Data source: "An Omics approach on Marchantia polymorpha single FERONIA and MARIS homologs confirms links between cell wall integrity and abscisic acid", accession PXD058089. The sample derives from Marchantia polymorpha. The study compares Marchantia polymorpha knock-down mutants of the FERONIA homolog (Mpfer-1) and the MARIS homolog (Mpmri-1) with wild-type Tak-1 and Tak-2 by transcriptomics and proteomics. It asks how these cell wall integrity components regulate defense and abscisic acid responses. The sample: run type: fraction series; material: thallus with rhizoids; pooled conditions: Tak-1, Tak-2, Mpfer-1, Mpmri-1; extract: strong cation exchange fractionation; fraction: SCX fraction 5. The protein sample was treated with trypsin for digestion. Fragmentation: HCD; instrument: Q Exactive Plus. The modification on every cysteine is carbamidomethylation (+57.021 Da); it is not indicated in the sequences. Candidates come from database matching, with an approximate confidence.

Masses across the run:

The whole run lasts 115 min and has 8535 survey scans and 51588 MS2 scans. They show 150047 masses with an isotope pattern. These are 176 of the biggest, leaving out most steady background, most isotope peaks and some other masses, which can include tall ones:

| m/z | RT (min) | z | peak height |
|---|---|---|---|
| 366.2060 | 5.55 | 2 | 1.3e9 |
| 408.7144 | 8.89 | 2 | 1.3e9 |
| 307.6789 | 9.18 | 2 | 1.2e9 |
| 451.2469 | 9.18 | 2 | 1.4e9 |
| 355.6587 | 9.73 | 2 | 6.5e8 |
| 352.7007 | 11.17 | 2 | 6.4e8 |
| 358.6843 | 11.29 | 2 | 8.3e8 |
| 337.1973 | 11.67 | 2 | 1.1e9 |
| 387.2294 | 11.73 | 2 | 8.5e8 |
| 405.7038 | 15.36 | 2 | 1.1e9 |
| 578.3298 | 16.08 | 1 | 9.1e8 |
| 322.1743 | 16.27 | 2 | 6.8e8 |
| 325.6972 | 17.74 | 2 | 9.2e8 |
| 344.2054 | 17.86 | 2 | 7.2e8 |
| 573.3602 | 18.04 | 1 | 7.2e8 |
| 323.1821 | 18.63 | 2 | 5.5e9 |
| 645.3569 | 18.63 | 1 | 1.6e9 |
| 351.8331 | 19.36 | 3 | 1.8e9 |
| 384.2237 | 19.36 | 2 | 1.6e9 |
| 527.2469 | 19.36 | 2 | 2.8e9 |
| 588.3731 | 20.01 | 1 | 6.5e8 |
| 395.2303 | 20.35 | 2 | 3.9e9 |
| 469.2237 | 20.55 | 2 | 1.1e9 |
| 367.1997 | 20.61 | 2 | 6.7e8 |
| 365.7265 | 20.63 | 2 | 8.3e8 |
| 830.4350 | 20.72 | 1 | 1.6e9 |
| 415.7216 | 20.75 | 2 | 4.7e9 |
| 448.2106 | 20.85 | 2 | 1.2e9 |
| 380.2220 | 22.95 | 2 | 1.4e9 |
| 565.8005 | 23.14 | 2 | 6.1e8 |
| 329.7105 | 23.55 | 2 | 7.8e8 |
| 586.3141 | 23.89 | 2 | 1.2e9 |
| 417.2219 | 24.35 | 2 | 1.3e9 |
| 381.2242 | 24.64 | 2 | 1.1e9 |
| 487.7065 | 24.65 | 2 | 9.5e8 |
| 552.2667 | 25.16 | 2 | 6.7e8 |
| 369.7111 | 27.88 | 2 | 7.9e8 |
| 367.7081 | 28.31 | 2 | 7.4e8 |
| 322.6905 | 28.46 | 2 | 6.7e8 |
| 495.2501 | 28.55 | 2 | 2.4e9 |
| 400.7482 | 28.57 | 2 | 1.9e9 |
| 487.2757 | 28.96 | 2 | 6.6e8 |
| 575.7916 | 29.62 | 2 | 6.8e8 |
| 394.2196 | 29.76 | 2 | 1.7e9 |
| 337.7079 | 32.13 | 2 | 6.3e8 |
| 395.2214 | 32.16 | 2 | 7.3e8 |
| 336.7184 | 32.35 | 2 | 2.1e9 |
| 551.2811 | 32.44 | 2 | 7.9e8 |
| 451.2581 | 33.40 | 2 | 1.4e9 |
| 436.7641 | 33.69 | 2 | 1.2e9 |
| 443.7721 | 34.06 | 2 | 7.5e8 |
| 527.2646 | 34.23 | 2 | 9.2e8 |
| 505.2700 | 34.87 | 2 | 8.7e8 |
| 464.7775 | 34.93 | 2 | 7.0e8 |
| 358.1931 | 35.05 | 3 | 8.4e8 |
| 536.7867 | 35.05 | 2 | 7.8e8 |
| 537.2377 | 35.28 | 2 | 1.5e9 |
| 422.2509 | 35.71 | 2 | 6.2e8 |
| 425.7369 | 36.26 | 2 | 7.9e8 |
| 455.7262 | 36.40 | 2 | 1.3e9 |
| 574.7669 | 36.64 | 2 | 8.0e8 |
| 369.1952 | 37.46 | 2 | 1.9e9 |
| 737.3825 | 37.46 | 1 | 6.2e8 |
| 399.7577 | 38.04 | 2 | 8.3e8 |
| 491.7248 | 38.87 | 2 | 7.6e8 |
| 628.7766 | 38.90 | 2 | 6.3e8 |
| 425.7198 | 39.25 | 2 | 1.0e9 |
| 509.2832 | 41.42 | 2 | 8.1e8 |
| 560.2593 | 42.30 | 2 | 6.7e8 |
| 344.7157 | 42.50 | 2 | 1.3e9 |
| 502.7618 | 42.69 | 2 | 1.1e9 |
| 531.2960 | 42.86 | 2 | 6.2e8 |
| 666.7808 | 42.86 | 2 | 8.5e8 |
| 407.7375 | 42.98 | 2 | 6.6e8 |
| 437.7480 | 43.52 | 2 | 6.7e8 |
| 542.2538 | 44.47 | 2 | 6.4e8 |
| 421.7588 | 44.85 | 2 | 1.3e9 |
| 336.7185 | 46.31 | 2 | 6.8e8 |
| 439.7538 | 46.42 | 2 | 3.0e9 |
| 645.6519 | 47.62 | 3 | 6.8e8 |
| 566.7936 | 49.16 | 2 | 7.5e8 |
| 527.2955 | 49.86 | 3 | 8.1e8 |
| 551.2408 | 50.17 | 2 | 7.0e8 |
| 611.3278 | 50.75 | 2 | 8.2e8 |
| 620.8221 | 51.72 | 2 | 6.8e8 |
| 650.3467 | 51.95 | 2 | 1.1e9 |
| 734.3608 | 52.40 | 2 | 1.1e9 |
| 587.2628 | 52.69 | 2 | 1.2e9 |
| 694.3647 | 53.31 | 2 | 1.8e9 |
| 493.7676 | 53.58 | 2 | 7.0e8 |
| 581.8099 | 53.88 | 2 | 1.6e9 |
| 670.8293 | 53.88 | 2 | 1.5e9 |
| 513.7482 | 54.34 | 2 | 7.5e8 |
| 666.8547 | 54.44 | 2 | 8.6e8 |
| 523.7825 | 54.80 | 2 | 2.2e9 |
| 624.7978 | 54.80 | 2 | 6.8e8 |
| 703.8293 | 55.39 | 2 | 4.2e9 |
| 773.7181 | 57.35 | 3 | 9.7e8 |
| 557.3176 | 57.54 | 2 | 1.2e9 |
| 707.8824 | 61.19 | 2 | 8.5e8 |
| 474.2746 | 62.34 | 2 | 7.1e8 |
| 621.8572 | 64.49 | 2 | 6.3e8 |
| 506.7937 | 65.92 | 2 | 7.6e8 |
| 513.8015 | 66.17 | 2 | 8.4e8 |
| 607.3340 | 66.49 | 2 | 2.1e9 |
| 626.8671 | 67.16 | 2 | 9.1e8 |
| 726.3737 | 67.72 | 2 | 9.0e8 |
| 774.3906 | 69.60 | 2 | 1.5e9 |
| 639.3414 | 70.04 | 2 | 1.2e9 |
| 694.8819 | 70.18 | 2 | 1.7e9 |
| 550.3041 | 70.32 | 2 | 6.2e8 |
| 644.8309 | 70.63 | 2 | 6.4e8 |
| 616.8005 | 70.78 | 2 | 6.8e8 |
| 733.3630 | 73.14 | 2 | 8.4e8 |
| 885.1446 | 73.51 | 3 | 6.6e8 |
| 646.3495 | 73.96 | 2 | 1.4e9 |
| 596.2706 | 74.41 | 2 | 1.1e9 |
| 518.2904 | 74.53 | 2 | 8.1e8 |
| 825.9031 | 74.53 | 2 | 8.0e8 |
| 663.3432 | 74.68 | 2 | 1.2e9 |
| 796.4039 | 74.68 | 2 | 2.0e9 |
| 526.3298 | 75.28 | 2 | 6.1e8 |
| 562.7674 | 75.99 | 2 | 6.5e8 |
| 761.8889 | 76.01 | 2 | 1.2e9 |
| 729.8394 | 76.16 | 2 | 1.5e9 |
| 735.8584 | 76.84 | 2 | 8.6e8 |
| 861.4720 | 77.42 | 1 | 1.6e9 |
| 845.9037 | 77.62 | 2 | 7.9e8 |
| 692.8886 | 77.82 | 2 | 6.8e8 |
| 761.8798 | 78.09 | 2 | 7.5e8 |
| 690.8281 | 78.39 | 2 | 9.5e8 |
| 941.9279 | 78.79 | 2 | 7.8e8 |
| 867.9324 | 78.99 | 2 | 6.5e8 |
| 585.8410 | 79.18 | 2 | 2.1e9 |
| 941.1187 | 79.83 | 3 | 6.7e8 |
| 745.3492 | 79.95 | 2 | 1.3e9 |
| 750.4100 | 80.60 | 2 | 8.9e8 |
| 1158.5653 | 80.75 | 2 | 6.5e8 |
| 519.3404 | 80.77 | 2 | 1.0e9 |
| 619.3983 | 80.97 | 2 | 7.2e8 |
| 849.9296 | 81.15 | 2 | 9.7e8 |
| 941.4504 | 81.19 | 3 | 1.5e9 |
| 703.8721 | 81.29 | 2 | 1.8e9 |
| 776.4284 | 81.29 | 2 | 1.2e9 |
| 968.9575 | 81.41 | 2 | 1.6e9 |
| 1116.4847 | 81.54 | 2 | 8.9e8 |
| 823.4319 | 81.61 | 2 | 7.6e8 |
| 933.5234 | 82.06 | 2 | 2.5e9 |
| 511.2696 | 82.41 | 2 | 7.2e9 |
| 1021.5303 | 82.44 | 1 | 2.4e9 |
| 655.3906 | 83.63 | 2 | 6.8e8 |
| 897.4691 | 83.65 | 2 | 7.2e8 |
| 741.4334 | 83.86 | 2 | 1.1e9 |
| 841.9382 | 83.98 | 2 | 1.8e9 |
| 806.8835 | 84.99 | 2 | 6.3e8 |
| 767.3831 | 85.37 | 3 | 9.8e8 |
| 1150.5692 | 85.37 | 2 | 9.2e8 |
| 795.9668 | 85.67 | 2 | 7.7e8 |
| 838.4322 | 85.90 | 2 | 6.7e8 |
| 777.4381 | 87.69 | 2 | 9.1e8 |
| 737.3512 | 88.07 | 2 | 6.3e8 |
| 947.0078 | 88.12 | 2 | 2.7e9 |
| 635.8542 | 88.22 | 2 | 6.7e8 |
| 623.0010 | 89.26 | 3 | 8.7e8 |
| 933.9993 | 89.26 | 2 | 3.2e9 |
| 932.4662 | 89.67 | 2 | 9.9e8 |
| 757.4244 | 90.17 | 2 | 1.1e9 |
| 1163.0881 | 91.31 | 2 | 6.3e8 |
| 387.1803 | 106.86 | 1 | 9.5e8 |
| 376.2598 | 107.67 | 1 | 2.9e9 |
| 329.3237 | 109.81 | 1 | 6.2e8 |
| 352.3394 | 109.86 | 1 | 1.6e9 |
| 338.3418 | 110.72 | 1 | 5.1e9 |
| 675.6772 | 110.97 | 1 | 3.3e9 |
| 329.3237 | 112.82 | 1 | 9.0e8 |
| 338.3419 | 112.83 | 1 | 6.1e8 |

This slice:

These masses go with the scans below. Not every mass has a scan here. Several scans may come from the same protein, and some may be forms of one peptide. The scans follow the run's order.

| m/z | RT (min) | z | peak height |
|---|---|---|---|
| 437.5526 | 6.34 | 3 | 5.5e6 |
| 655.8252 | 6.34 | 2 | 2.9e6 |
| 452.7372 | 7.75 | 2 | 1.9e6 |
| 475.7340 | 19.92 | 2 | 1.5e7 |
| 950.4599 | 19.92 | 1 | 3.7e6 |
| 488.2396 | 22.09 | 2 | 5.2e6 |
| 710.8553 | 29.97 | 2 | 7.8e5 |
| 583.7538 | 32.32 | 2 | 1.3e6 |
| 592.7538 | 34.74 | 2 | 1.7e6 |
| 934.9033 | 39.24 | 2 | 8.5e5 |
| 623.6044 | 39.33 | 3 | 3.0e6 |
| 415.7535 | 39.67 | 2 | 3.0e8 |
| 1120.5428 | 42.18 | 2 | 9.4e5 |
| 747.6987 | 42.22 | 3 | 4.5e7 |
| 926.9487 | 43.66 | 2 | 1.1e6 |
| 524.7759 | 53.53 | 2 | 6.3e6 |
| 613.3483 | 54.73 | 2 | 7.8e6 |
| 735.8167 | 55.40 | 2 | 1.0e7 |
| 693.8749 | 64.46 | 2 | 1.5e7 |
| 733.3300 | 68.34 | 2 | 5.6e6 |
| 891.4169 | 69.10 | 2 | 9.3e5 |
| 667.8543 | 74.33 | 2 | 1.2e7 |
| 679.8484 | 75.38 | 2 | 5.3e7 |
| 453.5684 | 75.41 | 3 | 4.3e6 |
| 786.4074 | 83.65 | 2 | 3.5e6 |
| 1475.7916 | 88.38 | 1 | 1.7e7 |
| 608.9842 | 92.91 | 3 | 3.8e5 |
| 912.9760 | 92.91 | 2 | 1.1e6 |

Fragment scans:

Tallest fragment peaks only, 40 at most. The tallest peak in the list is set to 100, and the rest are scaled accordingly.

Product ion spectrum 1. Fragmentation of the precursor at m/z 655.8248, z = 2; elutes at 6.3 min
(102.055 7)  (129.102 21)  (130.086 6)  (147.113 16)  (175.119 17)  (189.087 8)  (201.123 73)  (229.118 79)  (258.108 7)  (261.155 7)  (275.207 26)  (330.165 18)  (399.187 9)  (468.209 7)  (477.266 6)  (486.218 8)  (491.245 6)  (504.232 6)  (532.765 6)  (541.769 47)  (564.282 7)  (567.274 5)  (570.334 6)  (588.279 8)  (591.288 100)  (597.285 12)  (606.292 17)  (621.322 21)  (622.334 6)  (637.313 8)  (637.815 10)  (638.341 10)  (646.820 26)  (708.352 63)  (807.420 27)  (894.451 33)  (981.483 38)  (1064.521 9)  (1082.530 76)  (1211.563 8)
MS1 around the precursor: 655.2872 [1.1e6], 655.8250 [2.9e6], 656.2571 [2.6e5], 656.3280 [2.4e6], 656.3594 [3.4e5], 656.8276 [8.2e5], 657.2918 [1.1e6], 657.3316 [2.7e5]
Assignment: VETSSVSGSSDKK - near certain
From: Uncharacterized protein (AXG93_3506s1050, A0A176VM96)
Matched peaks: [(102.055, "immonium E"), (129.102, "y1-H2O+"), (130.086, "y1-NH3+"), (147.113, "y1+"), (189.087, "int(TS)"), (201.123, "a2+"), (229.118, "b2+"), (275.207, "y2+"), (330.165, "b3+"), (399.187, "b4-H2O+"), (477.266, "y4+"), (486.218, "b5-H2O+"), (491.245, "y10++"), (504.232, "b5+"), (532.765, "y11-H2O++"), (541.769, "y11++"), (597.285, "y12-H2O++"), (606.292, "y12++"), (621.322, "y6+"), (646.820, "prec-H2O++"), (708.352, "y7+"), (807.420, "y8+"), (894.451, "y9+"), (981.483, "y10+"), (1064.521, "y11-H2O+"), (1082.530, "y11+"), (1211.563, "y12+")]

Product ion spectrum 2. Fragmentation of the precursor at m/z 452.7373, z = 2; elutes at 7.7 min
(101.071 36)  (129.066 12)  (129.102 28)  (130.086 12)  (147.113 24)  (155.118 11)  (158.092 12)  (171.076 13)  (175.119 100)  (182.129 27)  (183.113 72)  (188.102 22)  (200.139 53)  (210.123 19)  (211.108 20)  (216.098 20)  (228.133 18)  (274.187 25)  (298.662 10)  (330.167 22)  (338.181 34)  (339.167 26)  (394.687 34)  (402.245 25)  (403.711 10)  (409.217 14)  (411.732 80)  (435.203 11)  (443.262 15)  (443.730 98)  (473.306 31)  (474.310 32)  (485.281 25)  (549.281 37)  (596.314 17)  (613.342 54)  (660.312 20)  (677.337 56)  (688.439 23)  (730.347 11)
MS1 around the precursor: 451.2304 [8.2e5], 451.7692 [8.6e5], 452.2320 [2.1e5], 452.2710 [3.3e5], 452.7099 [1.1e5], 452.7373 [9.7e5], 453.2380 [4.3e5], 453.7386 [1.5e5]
Assignment: QVQM[Oxidation]QVR - near certain
From: Prefoldin subunit 3 (AXG93_115s1160, A0A176W5V8)
Matched peaks: [(101.071, "a1+"), (158.092, "y1-NH3+"), (175.119, "y1+"), (200.139, "a2+"), (210.123, "b2-H2O+"), (211.108, "b2-NH3+"), (228.133, "b2+"), (274.187, "y2+"), (338.181, "b3-H2O+"), (339.167, "y5++"), (402.245, "y3+"), (443.730, "prec-H2O++"), (485.281, "y4-CH4SO+"), (549.281, "y4+"), (613.342, "y5-CH4SO+"), (660.312, "y5-NH3+"), (677.337, "y5+"), (730.347, "b6+")]

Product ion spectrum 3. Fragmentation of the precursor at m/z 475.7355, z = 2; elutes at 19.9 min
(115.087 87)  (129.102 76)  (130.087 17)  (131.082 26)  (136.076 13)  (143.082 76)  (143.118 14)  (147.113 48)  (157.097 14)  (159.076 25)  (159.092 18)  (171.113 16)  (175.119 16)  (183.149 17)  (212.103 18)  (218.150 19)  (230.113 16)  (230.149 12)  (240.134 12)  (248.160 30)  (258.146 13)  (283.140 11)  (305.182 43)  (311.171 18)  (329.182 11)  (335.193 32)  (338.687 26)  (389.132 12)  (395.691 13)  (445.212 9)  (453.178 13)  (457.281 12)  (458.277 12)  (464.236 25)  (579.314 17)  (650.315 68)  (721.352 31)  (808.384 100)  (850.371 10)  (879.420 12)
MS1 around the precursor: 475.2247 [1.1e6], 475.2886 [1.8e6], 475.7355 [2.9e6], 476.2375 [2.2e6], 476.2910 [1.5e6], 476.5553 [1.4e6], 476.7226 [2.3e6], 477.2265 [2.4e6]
Assignment: AASAWESTK - very likely
From: Uncharacterized protein (AXG93_4698s1100, A0A176VHW0)
Matched peaks: [(115.087, "a2+"), (129.102, "y1-H2O+"), (130.087, "y1-NH3+"), (131.082, "int(AS-CO)"), (143.082, "b2+"), (147.113, "y1+"), (159.076, "int(AS)"), (159.092, "immonium W"), (212.103, "b3-H2O+"), (230.113, "b3+"), (230.149, "y2-H2O+"), (248.160, "y2+"), (283.140, "b4-H2O+"), (335.193, "y3+"), (395.691, "y7-H2O++"), (464.236, "y4+"), (650.315, "y5+"), (721.352, "y6+"), (808.384, "y7+"), (879.420, "y8+")]

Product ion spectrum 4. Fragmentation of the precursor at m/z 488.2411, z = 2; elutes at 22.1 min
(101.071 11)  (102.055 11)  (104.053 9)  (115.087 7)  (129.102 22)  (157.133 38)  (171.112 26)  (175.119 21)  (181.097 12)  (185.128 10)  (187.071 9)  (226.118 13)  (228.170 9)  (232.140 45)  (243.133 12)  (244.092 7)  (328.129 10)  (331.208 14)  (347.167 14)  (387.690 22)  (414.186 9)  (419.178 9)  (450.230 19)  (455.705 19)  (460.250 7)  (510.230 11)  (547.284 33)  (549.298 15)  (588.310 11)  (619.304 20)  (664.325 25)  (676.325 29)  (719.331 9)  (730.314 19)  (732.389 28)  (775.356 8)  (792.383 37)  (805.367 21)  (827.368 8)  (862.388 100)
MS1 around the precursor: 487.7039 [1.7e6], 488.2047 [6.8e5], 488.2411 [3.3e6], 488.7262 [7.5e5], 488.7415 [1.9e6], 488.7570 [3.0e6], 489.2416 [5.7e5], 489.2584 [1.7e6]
Assignment: IGEESEVGR - near certain
From: mannose-6-phosphate isomerase (MARPO_0082s0088, A0A2R6WKB4)
Matched peaks: [(102.055, "immonium E"), (171.112, "b2+"), (175.119, "y1+"), (232.140, "y2+"), (331.208, "y3+"), (460.250, "y4+"), (547.284, "y5+"), (676.325, "y6+"), (805.367, "y7+"), (862.388, "y8+")]
Probably mixed in: AIQDVSTSR [z=2] - b2+ 185.128, y4+ 450.230, y5+ 549.298, y6+ 664.325, y7+ 792.383

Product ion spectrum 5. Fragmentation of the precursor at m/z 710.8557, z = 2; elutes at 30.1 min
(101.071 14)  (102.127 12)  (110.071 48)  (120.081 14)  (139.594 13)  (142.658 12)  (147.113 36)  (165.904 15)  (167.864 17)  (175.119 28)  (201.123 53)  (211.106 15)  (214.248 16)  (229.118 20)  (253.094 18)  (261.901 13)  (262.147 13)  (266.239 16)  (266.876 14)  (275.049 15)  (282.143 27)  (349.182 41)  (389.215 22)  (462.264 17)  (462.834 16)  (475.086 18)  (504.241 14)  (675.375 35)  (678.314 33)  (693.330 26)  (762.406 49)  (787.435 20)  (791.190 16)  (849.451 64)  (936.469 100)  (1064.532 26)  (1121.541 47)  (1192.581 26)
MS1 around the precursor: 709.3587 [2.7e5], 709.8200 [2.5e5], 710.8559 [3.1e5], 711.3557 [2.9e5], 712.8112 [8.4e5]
Assignment: EVAGQSSSGGVISSR - near certain
From: Cdc23 domain-containing protein (AXG93_1433s1070, A0A176W8Z3)
Matched peaks: [(101.071, "immonium Q"), (175.119, "y1+"), (201.123, "a2+"), (211.106, "b2-H2O+"), (229.118, "b2+"), (262.147, "y2+"), (282.143, "b3-H2O+"), (349.182, "y3+"), (462.264, "y4+"), (675.375, "y7+"), (762.406, "y8+"), (849.451, "y9+"), (936.469, "y10+"), (1064.532, "y11+"), (1121.541, "y12+"), (1192.581, "y13+")]

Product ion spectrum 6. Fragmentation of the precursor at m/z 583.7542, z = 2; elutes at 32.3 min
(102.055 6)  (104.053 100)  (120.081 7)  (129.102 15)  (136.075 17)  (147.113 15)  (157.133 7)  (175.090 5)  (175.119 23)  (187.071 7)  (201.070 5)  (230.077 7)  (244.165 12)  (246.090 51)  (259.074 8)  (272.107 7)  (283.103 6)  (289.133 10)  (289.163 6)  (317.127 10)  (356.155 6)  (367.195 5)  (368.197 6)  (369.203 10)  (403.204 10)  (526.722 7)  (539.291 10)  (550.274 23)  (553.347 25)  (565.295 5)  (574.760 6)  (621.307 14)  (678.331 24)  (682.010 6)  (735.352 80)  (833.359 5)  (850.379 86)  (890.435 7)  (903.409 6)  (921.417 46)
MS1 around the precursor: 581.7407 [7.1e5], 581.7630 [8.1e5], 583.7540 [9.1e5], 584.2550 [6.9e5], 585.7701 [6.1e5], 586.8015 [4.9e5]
Assignment: GGMADGGAFNNR - near certain
From: Uncharacterized protein (AXG93_3506s1050, A0A176VM96)
Matched peaks: [(104.053, "immonium M"), (120.081, "immonium F"), (175.119, "y1+"), (187.071, "int(AD)"), (230.077, "int(DGG)"), (246.090, "b3+"), (289.133, "a4+"), (289.163, "y2+"), (317.127, "b4+"), (403.204, "y3+"), (550.274, "y4+"), (621.307, "y5+"), (678.331, "y6+"), (735.352, "y7+"), (833.359, "y8-NH3+"), (850.379, "y8+"), (903.409, "y9-H2O+"), (921.417, "y9+")]

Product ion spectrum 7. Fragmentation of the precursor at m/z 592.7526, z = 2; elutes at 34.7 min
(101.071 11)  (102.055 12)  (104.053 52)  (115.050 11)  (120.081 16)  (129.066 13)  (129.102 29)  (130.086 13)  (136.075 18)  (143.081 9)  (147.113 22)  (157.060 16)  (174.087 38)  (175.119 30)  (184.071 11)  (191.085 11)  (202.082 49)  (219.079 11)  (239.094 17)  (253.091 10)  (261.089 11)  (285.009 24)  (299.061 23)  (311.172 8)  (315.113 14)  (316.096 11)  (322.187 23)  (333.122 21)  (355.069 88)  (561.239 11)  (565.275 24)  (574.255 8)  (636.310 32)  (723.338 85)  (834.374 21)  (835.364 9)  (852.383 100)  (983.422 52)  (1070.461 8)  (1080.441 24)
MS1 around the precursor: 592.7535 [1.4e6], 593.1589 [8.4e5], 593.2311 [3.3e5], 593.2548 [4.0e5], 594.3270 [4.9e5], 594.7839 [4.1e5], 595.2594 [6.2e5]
Assignment: NSMESANEFR - near certain
From: HECT domain-containing protein (Mp_4g10210, A0AAF6B8D2)
Matched peaks: [(102.055, "immonium E"), (104.053, "immonium M"), (120.081, "immonium F"), (174.087, "a2+"), (175.119, "y1+"), (184.071, "b2-H2O+"), (191.085, "int(SM-CO)"), (202.082, "b2+"), (219.079, "int(SM)"), (261.089, "int(ME)"), (315.113, "b3-H2O+"), (316.096, "b3-NH3+"), (322.187, "y2+"), (333.122, "b3+"), (565.275, "y4+"), (636.310, "y5+"), (723.338, "y6+"), (834.374, "y7-H2O+"), (835.364, "y7-NH3+"), (852.383, "y7+"), (983.422, "y8+"), (1070.461, "y9+")]

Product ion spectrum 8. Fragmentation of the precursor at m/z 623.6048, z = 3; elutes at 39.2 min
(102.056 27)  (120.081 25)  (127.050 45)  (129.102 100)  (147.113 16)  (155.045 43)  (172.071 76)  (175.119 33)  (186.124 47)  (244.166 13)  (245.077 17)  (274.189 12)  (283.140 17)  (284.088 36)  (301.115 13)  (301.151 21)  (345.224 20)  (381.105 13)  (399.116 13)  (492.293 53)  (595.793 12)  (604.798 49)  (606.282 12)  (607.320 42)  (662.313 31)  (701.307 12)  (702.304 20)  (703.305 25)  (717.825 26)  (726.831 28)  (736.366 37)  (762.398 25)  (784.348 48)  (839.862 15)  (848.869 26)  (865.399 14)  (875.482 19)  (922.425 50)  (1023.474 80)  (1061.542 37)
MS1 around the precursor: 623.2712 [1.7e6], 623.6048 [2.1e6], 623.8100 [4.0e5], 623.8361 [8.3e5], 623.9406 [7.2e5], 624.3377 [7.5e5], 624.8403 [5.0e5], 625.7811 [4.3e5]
Assignment: GNEDEDGKTGEEDFAVR picked at isotope +1 - near certain
From: Autophagy protein 5 (Mp_1g12840, A0AAF6API3)
Matched peaks: [(102.056, "immonium E"), (120.081, "immonium F"), (155.045, "b2-NH3+"), (172.071, "b2+"), (175.119, "y1+"), (186.124, "int(GK)"), (245.077, "int(ED)"), (274.189, "y2+"), (284.088, "b3-NH3+"), (301.115, "b3+"), (301.151, "int(DGK)"), (345.224, "y3+"), (399.116, "b4-NH3+"), (492.293, "y4+"), (595.793, "y11-H2O++"), (604.798, "y11++"), (607.320, "y5+"), (662.313, "y12++"), (717.825, "y13-H2O++"), (726.831, "y13++"), (736.366, "y6+"), (784.348, "y14++"), (839.862, "y15-H2O++"), (848.869, "y15++"), (865.399, "y7+"), (922.425, "y8+"), (1023.474, "y9+")]

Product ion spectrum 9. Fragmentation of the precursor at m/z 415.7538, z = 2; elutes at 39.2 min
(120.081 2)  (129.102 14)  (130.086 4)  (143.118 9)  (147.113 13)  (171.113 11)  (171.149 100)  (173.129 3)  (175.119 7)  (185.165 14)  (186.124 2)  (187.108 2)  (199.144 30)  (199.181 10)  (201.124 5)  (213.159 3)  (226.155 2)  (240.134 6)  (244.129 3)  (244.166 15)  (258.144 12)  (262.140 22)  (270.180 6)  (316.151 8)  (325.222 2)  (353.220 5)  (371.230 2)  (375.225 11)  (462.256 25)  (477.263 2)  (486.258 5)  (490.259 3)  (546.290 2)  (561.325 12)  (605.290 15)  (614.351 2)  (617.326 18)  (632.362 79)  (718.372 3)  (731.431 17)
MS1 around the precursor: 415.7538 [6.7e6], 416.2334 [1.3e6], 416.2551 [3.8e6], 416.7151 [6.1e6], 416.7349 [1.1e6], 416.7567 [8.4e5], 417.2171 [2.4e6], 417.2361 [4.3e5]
Assignment: VVAVSLDK - near certain
From: Protein TIC 22, chloroplastic (Mp_4g00880, A0AAF6B503)
Matched peaks: [(129.102, "y1-H2O+"), (130.086, "y1-NH3+"), (143.118, "int(VA-CO)"), (147.113, "y1+"), (171.113, "int(VA)"), (171.149, "a2+"), (173.129, "int(SL-CO)"), (187.108, "int(VS)"), (199.144, "b2+"), (201.124, "int(SL)"), (240.134, "int(AVS-H2O)"), (244.129, "y2-H2O+"), (258.144, "int(AVS)"), (262.140, "y2+"), (270.180, "b3+"), (316.151, "int(SLD)"), (371.230, "int(AVSL)"), (375.225, "y3+"), (462.256, "y4+"), (561.325, "y5+"), (614.351, "y6-H2O+"), (632.362, "y6+"), (731.431, "y7+")]

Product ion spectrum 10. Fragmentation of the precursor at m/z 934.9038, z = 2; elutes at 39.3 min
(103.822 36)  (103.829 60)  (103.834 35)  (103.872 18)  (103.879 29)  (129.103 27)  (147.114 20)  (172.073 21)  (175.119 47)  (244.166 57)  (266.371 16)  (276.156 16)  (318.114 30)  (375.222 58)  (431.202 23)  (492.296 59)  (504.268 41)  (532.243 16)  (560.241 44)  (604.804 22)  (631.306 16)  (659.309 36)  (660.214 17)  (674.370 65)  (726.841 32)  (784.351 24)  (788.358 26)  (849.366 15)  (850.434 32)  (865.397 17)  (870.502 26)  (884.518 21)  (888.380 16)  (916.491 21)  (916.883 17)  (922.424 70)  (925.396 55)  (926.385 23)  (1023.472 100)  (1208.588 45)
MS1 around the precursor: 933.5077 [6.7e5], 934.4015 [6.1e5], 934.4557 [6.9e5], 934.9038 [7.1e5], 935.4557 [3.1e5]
Assignment: GNEDEDGKTGEEDFAVR picked at isotope +1 - near certain
From: Autophagy protein 5 (Mp_1g12840, A0AAF6API3)
Matched peaks: [(172.073, "b2+"), (175.119, "y1+"), (492.296, "y4+"), (604.804, "y11++"), (660.214, "b6+"), (726.841, "y13++"), (784.351, "y14++"), (865.397, "y7+"), (922.424, "y8+"), (925.396, "prec-H2O++"), (1023.472, "y9+"), (1208.588, "y11+")]

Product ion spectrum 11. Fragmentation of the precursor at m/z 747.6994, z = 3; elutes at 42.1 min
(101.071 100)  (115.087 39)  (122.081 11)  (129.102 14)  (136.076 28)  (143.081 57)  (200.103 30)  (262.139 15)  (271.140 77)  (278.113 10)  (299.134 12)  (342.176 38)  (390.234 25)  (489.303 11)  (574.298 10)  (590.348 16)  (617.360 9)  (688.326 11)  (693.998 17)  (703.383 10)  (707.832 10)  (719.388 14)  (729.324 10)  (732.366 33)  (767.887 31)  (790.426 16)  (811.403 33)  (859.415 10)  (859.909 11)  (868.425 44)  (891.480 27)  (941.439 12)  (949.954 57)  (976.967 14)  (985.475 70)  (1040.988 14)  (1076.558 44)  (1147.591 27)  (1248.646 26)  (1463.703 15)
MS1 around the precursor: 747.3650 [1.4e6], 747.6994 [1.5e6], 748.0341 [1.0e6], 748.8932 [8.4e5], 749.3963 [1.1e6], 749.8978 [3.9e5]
Assignment: AAQAYNSASQTAGQTAETVKDK picked at isotope +1 - near certain
From: Uncharacterized protein (AXG93_4698s1100, A0A176VHW0)
Matched peaks: [(101.071, "immonium Q"), (115.087, "a2+"), (129.102, "y1-H2O+"), (136.076, "immonium Y"), (143.081, "b2+"), (200.103, "int(AQ)"), (262.139, "y2+"), (271.140, "b3+"), (278.113, "int(YN)"), (342.176, "b4+"), (390.234, "y3+"), (489.303, "y4+"), (574.298, "y11++"), (590.348, "y5+"), (719.388, "y6+"), (732.366, "y14++"), (767.887, "y15++"), (790.426, "y7+"), (811.403, "y16++"), (859.415, "y17-H2O++"), (859.909, "y17-NH3++"), (868.425, "y17++"), (891.480, "y8+"), (941.439, "y18-NH3++"), (949.954, "y18++"), (976.967, "y19-NH3++"), (985.475, "y19++"), (1040.988, "y20-NH3++"), (1076.558, "y10+"), (1147.591, "y11+"), (1248.646, "y12+")]

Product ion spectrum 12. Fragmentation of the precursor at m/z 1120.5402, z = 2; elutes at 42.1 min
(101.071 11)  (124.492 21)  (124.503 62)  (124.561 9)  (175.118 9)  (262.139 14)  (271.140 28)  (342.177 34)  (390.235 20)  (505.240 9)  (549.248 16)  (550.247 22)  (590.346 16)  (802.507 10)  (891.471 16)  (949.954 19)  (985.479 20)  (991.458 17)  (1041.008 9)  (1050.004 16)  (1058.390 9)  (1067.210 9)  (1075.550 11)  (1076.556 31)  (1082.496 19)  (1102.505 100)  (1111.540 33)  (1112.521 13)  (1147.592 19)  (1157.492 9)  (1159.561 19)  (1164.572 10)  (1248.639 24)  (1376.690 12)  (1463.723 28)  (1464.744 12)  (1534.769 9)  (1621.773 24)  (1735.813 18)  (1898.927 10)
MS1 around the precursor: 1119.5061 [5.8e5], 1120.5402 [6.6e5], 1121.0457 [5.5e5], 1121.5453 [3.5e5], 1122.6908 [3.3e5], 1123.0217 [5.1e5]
Assignment: AAQAYNSASQTAGQTAETVKDK - near certain
From: Uncharacterized protein (AXG93_4698s1100, A0A176VHW0)
Matched peaks: [(101.071, "immonium Q"), (262.139, "y2+"), (271.140, "b3+"), (342.177, "b4+"), (390.235, "y3+"), (505.240, "b5+"), (590.346, "y5+"), (891.471, "y8+"), (949.954, "y18++"), (985.479, "y19++"), (1076.556, "y10+"), (1111.540, "prec-H2O++"), (1147.592, "y11+"), (1248.639, "y12+"), (1376.690, "y13+"), (1463.723, "y14+"), (1534.769, "y15+"), (1621.773, "y16+"), (1898.927, "y18+")]

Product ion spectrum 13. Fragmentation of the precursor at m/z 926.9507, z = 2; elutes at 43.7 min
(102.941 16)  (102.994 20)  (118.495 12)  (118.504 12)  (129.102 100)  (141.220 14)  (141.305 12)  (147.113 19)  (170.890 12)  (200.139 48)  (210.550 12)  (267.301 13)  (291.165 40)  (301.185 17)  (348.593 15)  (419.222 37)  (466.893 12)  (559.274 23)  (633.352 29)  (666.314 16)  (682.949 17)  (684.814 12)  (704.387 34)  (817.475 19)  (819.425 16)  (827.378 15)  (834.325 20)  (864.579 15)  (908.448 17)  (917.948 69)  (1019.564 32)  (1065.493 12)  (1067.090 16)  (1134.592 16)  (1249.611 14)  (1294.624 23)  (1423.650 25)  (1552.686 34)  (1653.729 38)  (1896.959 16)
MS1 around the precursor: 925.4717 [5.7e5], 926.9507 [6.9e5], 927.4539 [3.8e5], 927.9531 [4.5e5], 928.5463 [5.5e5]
Assignment: AKTEECDTTLATLQGSK - near certain
From: Prefoldin subunit 3 (AXG93_115s1160, A0A176W5V8)
Matched peaks: [(129.102, "y1-H2O+"), (147.113, "y1+"), (200.139, "b2+"), (291.165, "y3+"), (301.185, "b3+"), (419.222, "y4+"), (559.274, "b5+"), (633.352, "y6+"), (704.387, "y7+"), (817.475, "y8+"), (827.378, "y15++"), (834.325, "b7+"), (917.948, "prec-H2O++"), (1019.564, "y10+"), (1134.592, "y11+"), (1294.624, "y12+"), (1423.650, "y13+"), (1552.686, "y14+"), (1653.729, "y15+")]

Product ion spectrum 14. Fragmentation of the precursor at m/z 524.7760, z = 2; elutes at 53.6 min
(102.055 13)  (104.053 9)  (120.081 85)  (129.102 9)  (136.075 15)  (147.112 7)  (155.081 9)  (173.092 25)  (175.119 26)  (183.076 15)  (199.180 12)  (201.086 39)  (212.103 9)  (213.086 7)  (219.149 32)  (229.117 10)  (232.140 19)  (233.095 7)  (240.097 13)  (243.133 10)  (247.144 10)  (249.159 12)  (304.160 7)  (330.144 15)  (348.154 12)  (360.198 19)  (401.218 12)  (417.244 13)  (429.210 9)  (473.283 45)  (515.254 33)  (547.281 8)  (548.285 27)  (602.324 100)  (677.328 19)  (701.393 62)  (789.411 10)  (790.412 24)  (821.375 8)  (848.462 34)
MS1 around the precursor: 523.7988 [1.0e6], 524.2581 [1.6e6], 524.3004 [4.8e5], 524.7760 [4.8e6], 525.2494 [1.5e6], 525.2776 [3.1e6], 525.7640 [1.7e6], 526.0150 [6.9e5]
Assignment: EAFVELQGR - near certain
From: Prefoldin subunit 3 (AXG93_115s1160, A0A176W5V8)
Matched peaks: [(102.055, "a1+"), (120.081, "immonium F"), (173.092, "a2+"), (175.119, "y1+"), (183.076, "b2-H2O+"), (201.086, "b2+"), (219.149, "int(FV-CO)"), (229.117, "int(VE)"), (232.140, "y2+"), (243.133, "int(EL)"), (247.144, "int(FV)"), (330.144, "b3-H2O+"), (348.154, "b3+"), (360.198, "y3+"), (429.210, "b4-H2O+"), (473.283, "y4+"), (602.324, "y5+"), (701.393, "y6+"), (848.462, "y7+")]

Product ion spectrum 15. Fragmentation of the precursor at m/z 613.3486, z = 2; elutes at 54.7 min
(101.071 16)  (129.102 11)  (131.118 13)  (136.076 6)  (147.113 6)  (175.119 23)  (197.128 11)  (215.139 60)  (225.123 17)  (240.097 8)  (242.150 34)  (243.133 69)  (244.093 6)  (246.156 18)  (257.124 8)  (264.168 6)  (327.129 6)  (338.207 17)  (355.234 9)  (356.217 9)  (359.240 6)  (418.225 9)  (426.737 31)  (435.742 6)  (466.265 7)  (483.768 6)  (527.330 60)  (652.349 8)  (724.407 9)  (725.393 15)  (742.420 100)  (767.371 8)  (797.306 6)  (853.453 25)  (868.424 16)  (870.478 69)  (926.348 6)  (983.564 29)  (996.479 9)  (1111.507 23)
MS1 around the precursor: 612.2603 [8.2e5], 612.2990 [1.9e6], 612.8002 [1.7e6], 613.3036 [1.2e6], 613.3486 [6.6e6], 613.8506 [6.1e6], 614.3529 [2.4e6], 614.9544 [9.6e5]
Assignment: ELLQQSPALAR - near certain
From: Prefoldin subunit 3 (AXG93_115s1160, A0A176W5V8)
Matched peaks: [(101.071, "immonium Q"), (175.119, "y1+"), (215.139, "a2+"), (225.123, "b2-H2O+"), (242.150, "int(LQ)"), (243.133, "b2+"), (246.156, "y2+"), (257.124, "int(QQ)"), (264.168, "y5++"), (338.207, "b3-H2O+"), (355.234, "int(LLQ)"), (356.217, "b3+"), (359.240, "y3+"), (426.737, "y8-H2O++"), (435.742, "y8++"), (466.265, "b4-H2O+"), (483.768, "y9-NH3++"), (527.330, "y5+"), (724.407, "y7-H2O+"), (725.393, "y7-NH3+"), (742.420, "y7+"), (853.453, "y8-NH3+"), (870.478, "y8+"), (983.564, "y9+")]

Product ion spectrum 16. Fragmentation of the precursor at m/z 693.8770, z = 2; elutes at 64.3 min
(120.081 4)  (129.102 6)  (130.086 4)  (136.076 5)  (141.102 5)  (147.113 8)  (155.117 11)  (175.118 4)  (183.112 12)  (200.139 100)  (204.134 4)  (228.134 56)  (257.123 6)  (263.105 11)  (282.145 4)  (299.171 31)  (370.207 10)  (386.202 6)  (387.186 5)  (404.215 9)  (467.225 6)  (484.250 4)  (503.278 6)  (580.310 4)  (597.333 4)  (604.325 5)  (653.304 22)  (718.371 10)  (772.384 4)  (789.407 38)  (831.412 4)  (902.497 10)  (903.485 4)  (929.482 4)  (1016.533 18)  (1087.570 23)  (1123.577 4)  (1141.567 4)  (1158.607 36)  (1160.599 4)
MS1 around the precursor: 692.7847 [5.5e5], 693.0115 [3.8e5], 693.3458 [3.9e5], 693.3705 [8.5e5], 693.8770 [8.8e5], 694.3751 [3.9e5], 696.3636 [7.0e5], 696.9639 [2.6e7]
Assignment: NIAANIANTVQEK picked at isotope +1 - near certain
From: Uncharacterized protein (AXG93_4698s1100, A0A176VHW0)
Matched peaks: [(129.102, "y1-H2O+"), (130.086, "y1-NH3+"), (147.113, "y1+"), (200.139, "a2+"), (228.134, "b2+"), (257.123, "int(AAN)"), (282.145, "b3-NH3+"), (299.171, "b3+"), (370.207, "b4+"), (386.202, "y3-H2O+"), (387.186, "y3-NH3+"), (404.215, "y3+"), (467.225, "b5-NH3+"), (484.250, "b5+"), (503.278, "y4+"), (580.310, "b6-NH3+"), (597.333, "b6+"), (604.325, "y5+"), (718.371, "y6+"), (772.384, "y7-NH3+"), (789.407, "y7+"), (902.497, "y8+"), (1016.533, "y9+"), (1087.570, "y10+"), (1158.607, "y11+")]

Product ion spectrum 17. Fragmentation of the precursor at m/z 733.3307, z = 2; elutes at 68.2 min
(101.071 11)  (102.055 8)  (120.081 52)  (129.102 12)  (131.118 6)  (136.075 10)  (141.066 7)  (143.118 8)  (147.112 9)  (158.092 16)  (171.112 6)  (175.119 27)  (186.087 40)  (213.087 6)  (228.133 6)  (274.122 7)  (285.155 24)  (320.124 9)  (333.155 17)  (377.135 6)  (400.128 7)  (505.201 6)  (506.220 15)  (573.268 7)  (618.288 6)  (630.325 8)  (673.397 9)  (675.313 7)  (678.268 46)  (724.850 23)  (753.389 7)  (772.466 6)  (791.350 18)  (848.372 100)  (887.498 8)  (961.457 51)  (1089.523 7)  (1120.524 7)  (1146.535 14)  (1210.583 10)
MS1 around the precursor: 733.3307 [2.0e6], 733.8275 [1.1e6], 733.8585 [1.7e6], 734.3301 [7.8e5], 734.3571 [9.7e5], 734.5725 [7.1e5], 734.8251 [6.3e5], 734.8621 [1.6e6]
Assignment: GDFGQLGLGDESDR - near certain
From: HECT domain-containing protein (Mp_4g10210, A0AAF6B8D2)
Matched peaks: [(101.071, "immonium Q"), (102.055, "immonium E"), (120.081, "immonium F"), (143.118, "int(LG-CO)"), (158.092, "y1-NH3+"), (171.112, "int(LG)"), (175.119, "y1+"), (186.087, "int(GQ)"), (228.133, "int(GLG)"), (320.124, "b3+"), (333.155, "int(FGQ)"), (505.201, "b5+"), (506.220, "y4+"), (618.288, "b6+"), (675.313, "b7+"), (678.268, "y6+"), (791.350, "y7+"), (848.372, "y8+"), (961.457, "y9+"), (1089.523, "y10+"), (1146.535, "y11+")]
Probably mixed in: QQCYDVVTNALR [z=2] - y6+ 673.397, y7+ 772.466, y8+ 887.498, y10+ 1210.583

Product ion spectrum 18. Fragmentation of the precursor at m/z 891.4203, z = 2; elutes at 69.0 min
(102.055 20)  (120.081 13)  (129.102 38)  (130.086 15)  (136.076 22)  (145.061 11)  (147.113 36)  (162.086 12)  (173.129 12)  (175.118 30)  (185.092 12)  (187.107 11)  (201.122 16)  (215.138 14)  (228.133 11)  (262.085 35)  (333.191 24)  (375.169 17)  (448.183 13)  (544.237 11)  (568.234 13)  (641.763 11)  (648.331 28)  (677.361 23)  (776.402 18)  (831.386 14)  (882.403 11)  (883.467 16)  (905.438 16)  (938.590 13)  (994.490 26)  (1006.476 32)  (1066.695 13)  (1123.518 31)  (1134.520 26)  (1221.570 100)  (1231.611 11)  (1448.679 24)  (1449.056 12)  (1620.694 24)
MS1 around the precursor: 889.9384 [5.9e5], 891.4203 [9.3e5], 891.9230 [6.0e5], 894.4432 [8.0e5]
Assignment: SVM[Oxidation]NLSQTEQSDLWK - near certain
From: Autophagy protein 5 (Mp_1g12840, A0AAF6API3)
Matched peaks: [(102.055, "immonium E"), (129.102, "y1-H2O+"), (130.086, "y1-NH3+"), (147.113, "y1+"), (173.129, "int(LS-CO)"), (187.107, "b2+"), (201.122, "int(LS)"), (228.133, "int(NL)"), (262.085, "int(M[Oxidation]N)"), (333.191, "y2+"), (375.169, "int(M[Oxidation]NL)"), (448.183, "b4+"), (544.237, "b5-NH3+"), (648.331, "y5+"), (776.402, "y6+"), (882.403, "prec-H2O++"), (905.438, "y7+"), (1006.476, "y8+"), (1134.520, "b10+"), (1221.570, "y10+"), (1448.679, "y12+")]

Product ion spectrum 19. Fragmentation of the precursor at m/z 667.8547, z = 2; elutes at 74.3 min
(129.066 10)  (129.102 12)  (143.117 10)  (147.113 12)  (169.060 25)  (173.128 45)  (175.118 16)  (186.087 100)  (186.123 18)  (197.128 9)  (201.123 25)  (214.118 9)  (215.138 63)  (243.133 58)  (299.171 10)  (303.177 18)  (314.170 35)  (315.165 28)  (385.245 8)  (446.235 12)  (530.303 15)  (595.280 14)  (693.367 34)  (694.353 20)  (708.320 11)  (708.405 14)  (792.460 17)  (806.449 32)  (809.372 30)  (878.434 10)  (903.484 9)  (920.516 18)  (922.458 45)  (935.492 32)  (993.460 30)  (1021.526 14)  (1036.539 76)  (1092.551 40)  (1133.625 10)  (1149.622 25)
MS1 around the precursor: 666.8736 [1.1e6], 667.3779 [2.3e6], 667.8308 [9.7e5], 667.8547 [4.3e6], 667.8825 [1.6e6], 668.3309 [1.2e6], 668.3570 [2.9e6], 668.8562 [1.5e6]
Assignment: LEAVLDVYEQR - near certain
From: glutathione transferase (AXG93_2035s1010, A0A176VP78)
Matched peaks: [(175.118, "y1+"), (215.138, "a2+"), (243.133, "b2+"), (303.177, "y2+"), (314.170, "b3+"), (595.280, "y4+"), (694.353, "y5+"), (809.372, "y6+"), (903.484, "b8+"), (922.458, "y7+"), (1021.526, "y8+"), (1092.551, "y9+")]

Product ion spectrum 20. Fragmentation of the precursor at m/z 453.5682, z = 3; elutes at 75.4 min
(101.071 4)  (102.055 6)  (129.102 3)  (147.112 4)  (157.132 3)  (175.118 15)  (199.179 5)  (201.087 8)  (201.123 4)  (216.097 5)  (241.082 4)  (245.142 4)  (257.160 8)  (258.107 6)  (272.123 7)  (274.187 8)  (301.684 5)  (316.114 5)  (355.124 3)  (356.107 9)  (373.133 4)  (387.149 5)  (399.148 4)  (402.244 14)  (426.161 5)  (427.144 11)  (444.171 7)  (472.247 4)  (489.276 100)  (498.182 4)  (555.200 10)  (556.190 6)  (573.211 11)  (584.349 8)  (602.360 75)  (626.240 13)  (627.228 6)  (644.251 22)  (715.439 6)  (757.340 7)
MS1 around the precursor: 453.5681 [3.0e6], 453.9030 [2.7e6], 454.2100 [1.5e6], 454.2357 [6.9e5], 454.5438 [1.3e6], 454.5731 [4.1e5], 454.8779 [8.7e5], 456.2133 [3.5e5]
Assignment: QEDAEALLSQVR - near certain
From: Protein TIC 22, chloroplastic (Mp_4g00880, A0AAF6B503)
Matched peaks: [(101.071, "a1+"), (102.055, "immonium E"), (175.118, "y1+"), (201.087, "int(AE)"), (201.123, "int(LS)"), (216.097, "int(SQ)"), (241.082, "b2-NH3+"), (245.142, "y4++"), (257.160, "y2-NH3+"), (258.107, "b2+"), (272.123, "int(AEA)"), (274.187, "y2+"), (301.684, "y5++"), (316.114, "int(EDA)"), (355.124, "b3-H2O+"), (356.107, "b3-NH3+"), (373.133, "b3+"), (387.149, "int(DAEA)"), (402.244, "y3+"), (426.161, "b4-H2O+"), (427.144, "b4-NH3+"), (444.171, "b4+"), (472.247, "y4-NH3+"), (489.276, "y4+"), (555.200, "b5-H2O+"), (556.190, "b5-NH3+"), (573.211, "b5+"), (584.349, "y5-H2O+"), (602.360, "y5+"), (626.240, "b6-H2O+"), (627.228, "b6-NH3+"), (644.251, "b6+"), (715.439, "y6+"), (757.340, "b7+")]

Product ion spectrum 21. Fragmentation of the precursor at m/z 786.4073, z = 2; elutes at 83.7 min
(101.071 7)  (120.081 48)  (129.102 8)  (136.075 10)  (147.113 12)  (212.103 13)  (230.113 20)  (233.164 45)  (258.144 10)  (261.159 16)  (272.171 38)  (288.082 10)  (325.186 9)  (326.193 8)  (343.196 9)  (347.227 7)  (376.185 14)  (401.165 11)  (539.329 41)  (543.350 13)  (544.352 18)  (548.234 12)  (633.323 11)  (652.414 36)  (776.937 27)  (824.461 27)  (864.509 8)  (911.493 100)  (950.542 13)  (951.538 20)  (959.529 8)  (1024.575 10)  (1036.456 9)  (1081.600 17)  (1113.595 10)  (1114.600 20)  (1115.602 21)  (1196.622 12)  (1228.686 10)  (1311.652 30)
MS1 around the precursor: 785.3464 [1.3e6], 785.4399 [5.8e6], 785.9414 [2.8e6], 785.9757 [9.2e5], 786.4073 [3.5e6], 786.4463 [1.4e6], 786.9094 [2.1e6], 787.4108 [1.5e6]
Assignment: FLDDGISGDLPAVPR - near certain
From: Uncharacterized protein (AXG93_3506s1050, A0A176VM96)
Matched peaks: [(120.081, "immonium F"), (233.164, "a2+"), (258.144, "int(GIS)"), (261.159, "b2+"), (272.171, "y2+"), (288.082, "int(DDG)"), (376.185, "b3+"), (401.165, "int(LDDG)"), (539.329, "y5+"), (548.234, "b5+"), (652.414, "y6+"), (824.461, "y8+"), (911.493, "y9+"), (1024.575, "y10+"), (1081.600, "y11+"), (1196.622, "y12+"), (1311.652, "y13+")]

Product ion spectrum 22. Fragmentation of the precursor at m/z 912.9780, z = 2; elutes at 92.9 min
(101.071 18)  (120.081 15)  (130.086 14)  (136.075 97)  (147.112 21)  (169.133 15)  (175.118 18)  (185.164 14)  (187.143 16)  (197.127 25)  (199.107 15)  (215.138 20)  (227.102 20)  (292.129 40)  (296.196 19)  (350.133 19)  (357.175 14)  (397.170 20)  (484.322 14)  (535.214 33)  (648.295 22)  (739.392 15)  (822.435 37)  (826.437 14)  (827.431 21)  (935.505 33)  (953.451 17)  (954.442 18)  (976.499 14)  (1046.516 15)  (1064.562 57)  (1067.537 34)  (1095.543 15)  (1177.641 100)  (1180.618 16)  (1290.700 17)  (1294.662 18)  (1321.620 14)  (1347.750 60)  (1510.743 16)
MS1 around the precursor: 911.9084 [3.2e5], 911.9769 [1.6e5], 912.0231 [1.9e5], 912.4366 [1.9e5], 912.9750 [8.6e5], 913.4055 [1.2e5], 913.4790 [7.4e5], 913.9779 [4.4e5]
Assignment: DAYQGILELYNAEVVK - very likely
From: HECT domain-containing protein (Mp_4g10210, A0AAF6B8D2)
Matched peaks: [(101.071, "immonium Q"), (130.086, "y1-NH3+"), (136.075, "immonium Y"), (147.112, "y1+"), (292.129, "int(YQ)"), (350.133, "b3+"), (535.214, "b5+"), (648.295, "b6+"), (822.435, "y7+"), (935.505, "y8+"), (1064.562, "y9+"), (1177.641, "y10+"), (1347.750, "y12+")]

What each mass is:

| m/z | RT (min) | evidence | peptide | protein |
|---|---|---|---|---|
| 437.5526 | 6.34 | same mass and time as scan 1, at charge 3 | VETSSVSGSSDKK | Uncharacterized protein (A0A176VM96) |
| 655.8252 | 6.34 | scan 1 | VETSSVSGSSDKK | Uncharacterized protein (A0A176VM96) |
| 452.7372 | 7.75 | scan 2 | QVQM[Oxidation]QVR | Prefoldin subunit 3 (A0A176W5V8) |
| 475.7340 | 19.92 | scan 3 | AASAWESTK | Uncharacterized protein (A0A176VHW0) |
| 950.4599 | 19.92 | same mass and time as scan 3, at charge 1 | AASAWESTK | Uncharacterized protein (A0A176VHW0) |
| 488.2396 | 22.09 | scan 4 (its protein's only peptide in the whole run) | IGEESEVGR | mannose-6-phosphate isomerase (A0A2R6WKB4) (rests on one peptide) |
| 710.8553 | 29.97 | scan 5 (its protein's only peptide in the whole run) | EVAGQSSSGGVISSR | Cdc23 domain-containing protein (A0A176W8Z3) (rests on one peptide) |
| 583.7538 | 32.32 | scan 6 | GGMADGGAFNNR | Uncharacterized protein (A0A176VM96) |
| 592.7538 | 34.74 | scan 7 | NSMESANEFR | HECT domain-containing protein (A0AAF6B8D2) |
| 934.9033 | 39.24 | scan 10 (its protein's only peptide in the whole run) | GNEDEDGKTGEEDFAVR picked at isotope +1 | Autophagy protein 5 (A0AAF6API3) (rests on one peptide) |
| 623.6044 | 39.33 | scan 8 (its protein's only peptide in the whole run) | GNEDEDGKTGEEDFAVR picked at isotope +1 | Autophagy protein 5 (A0AAF6API3) (rests on one peptide) |
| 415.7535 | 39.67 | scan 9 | VVAVSLDK | Protein TIC 22, chloroplastic (A0AAF6B503) |
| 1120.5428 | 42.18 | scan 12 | AAQAYNSASQTAGQTAETVKDK | Uncharacterized protein (A0A176VHW0) |
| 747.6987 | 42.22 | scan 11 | AAQAYNSASQTAGQTAETVKDK picked at isotope +1 | Uncharacterized protein (A0A176VHW0) |
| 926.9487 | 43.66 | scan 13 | AKTEECDTTLATLQGSK | Prefoldin subunit 3 (A0A176W5V8) |
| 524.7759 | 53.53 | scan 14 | EAFVELQGR | Prefoldin subunit 3 (A0A176W5V8) |
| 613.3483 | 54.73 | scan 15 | ELLQQSPALAR | Prefoldin subunit 3 (A0A176W5V8) |
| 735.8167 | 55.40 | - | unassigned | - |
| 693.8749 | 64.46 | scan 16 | NIAANIANTVQEK picked at isotope +1 | Uncharacterized protein (A0A176VHW0) |
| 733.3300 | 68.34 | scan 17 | GDFGQLGLGDESDR | HECT domain-containing protein (A0AAF6B8D2) |
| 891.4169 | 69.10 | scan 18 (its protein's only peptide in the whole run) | SVM[Oxidation]NLSQTEQSDLWK | Autophagy protein 5 (A0AAF6API3) (rests on one peptide) |
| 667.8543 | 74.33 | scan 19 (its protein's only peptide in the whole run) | LEAVLDVYEQR | glutathione transferase (A0A176VP78) (rests on one peptide) |
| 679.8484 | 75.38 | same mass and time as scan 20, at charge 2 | QEDAEALLSQVR | Protein TIC 22, chloroplastic (A0AAF6B503) |
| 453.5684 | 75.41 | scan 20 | QEDAEALLSQVR | Protein TIC 22, chloroplastic (A0AAF6B503) |
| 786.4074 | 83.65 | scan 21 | FLDDGISGDLPAVPR | Uncharacterized protein (A0A176VM96) |
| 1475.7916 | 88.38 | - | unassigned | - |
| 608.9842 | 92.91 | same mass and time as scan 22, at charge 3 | DAYQGILELYNAEVVK | HECT domain-containing protein (A0AAF6B8D2) |
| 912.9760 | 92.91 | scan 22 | DAYQGILELYNAEVVK | HECT domain-containing protein (A0AAF6B8D2) |

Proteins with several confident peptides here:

- Scans 1, 6 and 21: 3 peptides of Uncharacterized protein (AXG93_3506s1050, A0A176VM96). These scans cover residues 204-218, 570-582 and 1464-1475 of its 2219 residues.
- Scans 2, 13, 14 and 15: 4 peptides of Prefoldin subunit 3 (AXG93_115s1160, A0A176W5V8). These scans cover residues 8-16, 26-32, 124-140 and 156-166 of its 174 residues.
- Scans 3, 11, 12 and 16: 3 peptides of Uncharacterized protein (AXG93_4698s1100, A0A176VHW0). These scans cover residues 57-100 of its 173 residues.
- Scans 7, 17 and 22: 3 peptides of HECT domain-containing protein (Mp_4g10210, A0AAF6B8D2). These scans cover residues 16-29, 519-534 and 822-831 of its 1091 residues.
- Scans 8, 10 and 18: 2 peptides of Autophagy protein 5 (Mp_1g12840, A0AAF6API3). These scans cover residues 2-18 and 157-171 of its 445 residues.
- Scans 9 and 20: 2 peptides of Protein TIC 22, chloroplastic (Mp_4g00880, A0AAF6B503). These scans cover residues 177-188 and 200-207 of its 351 residues.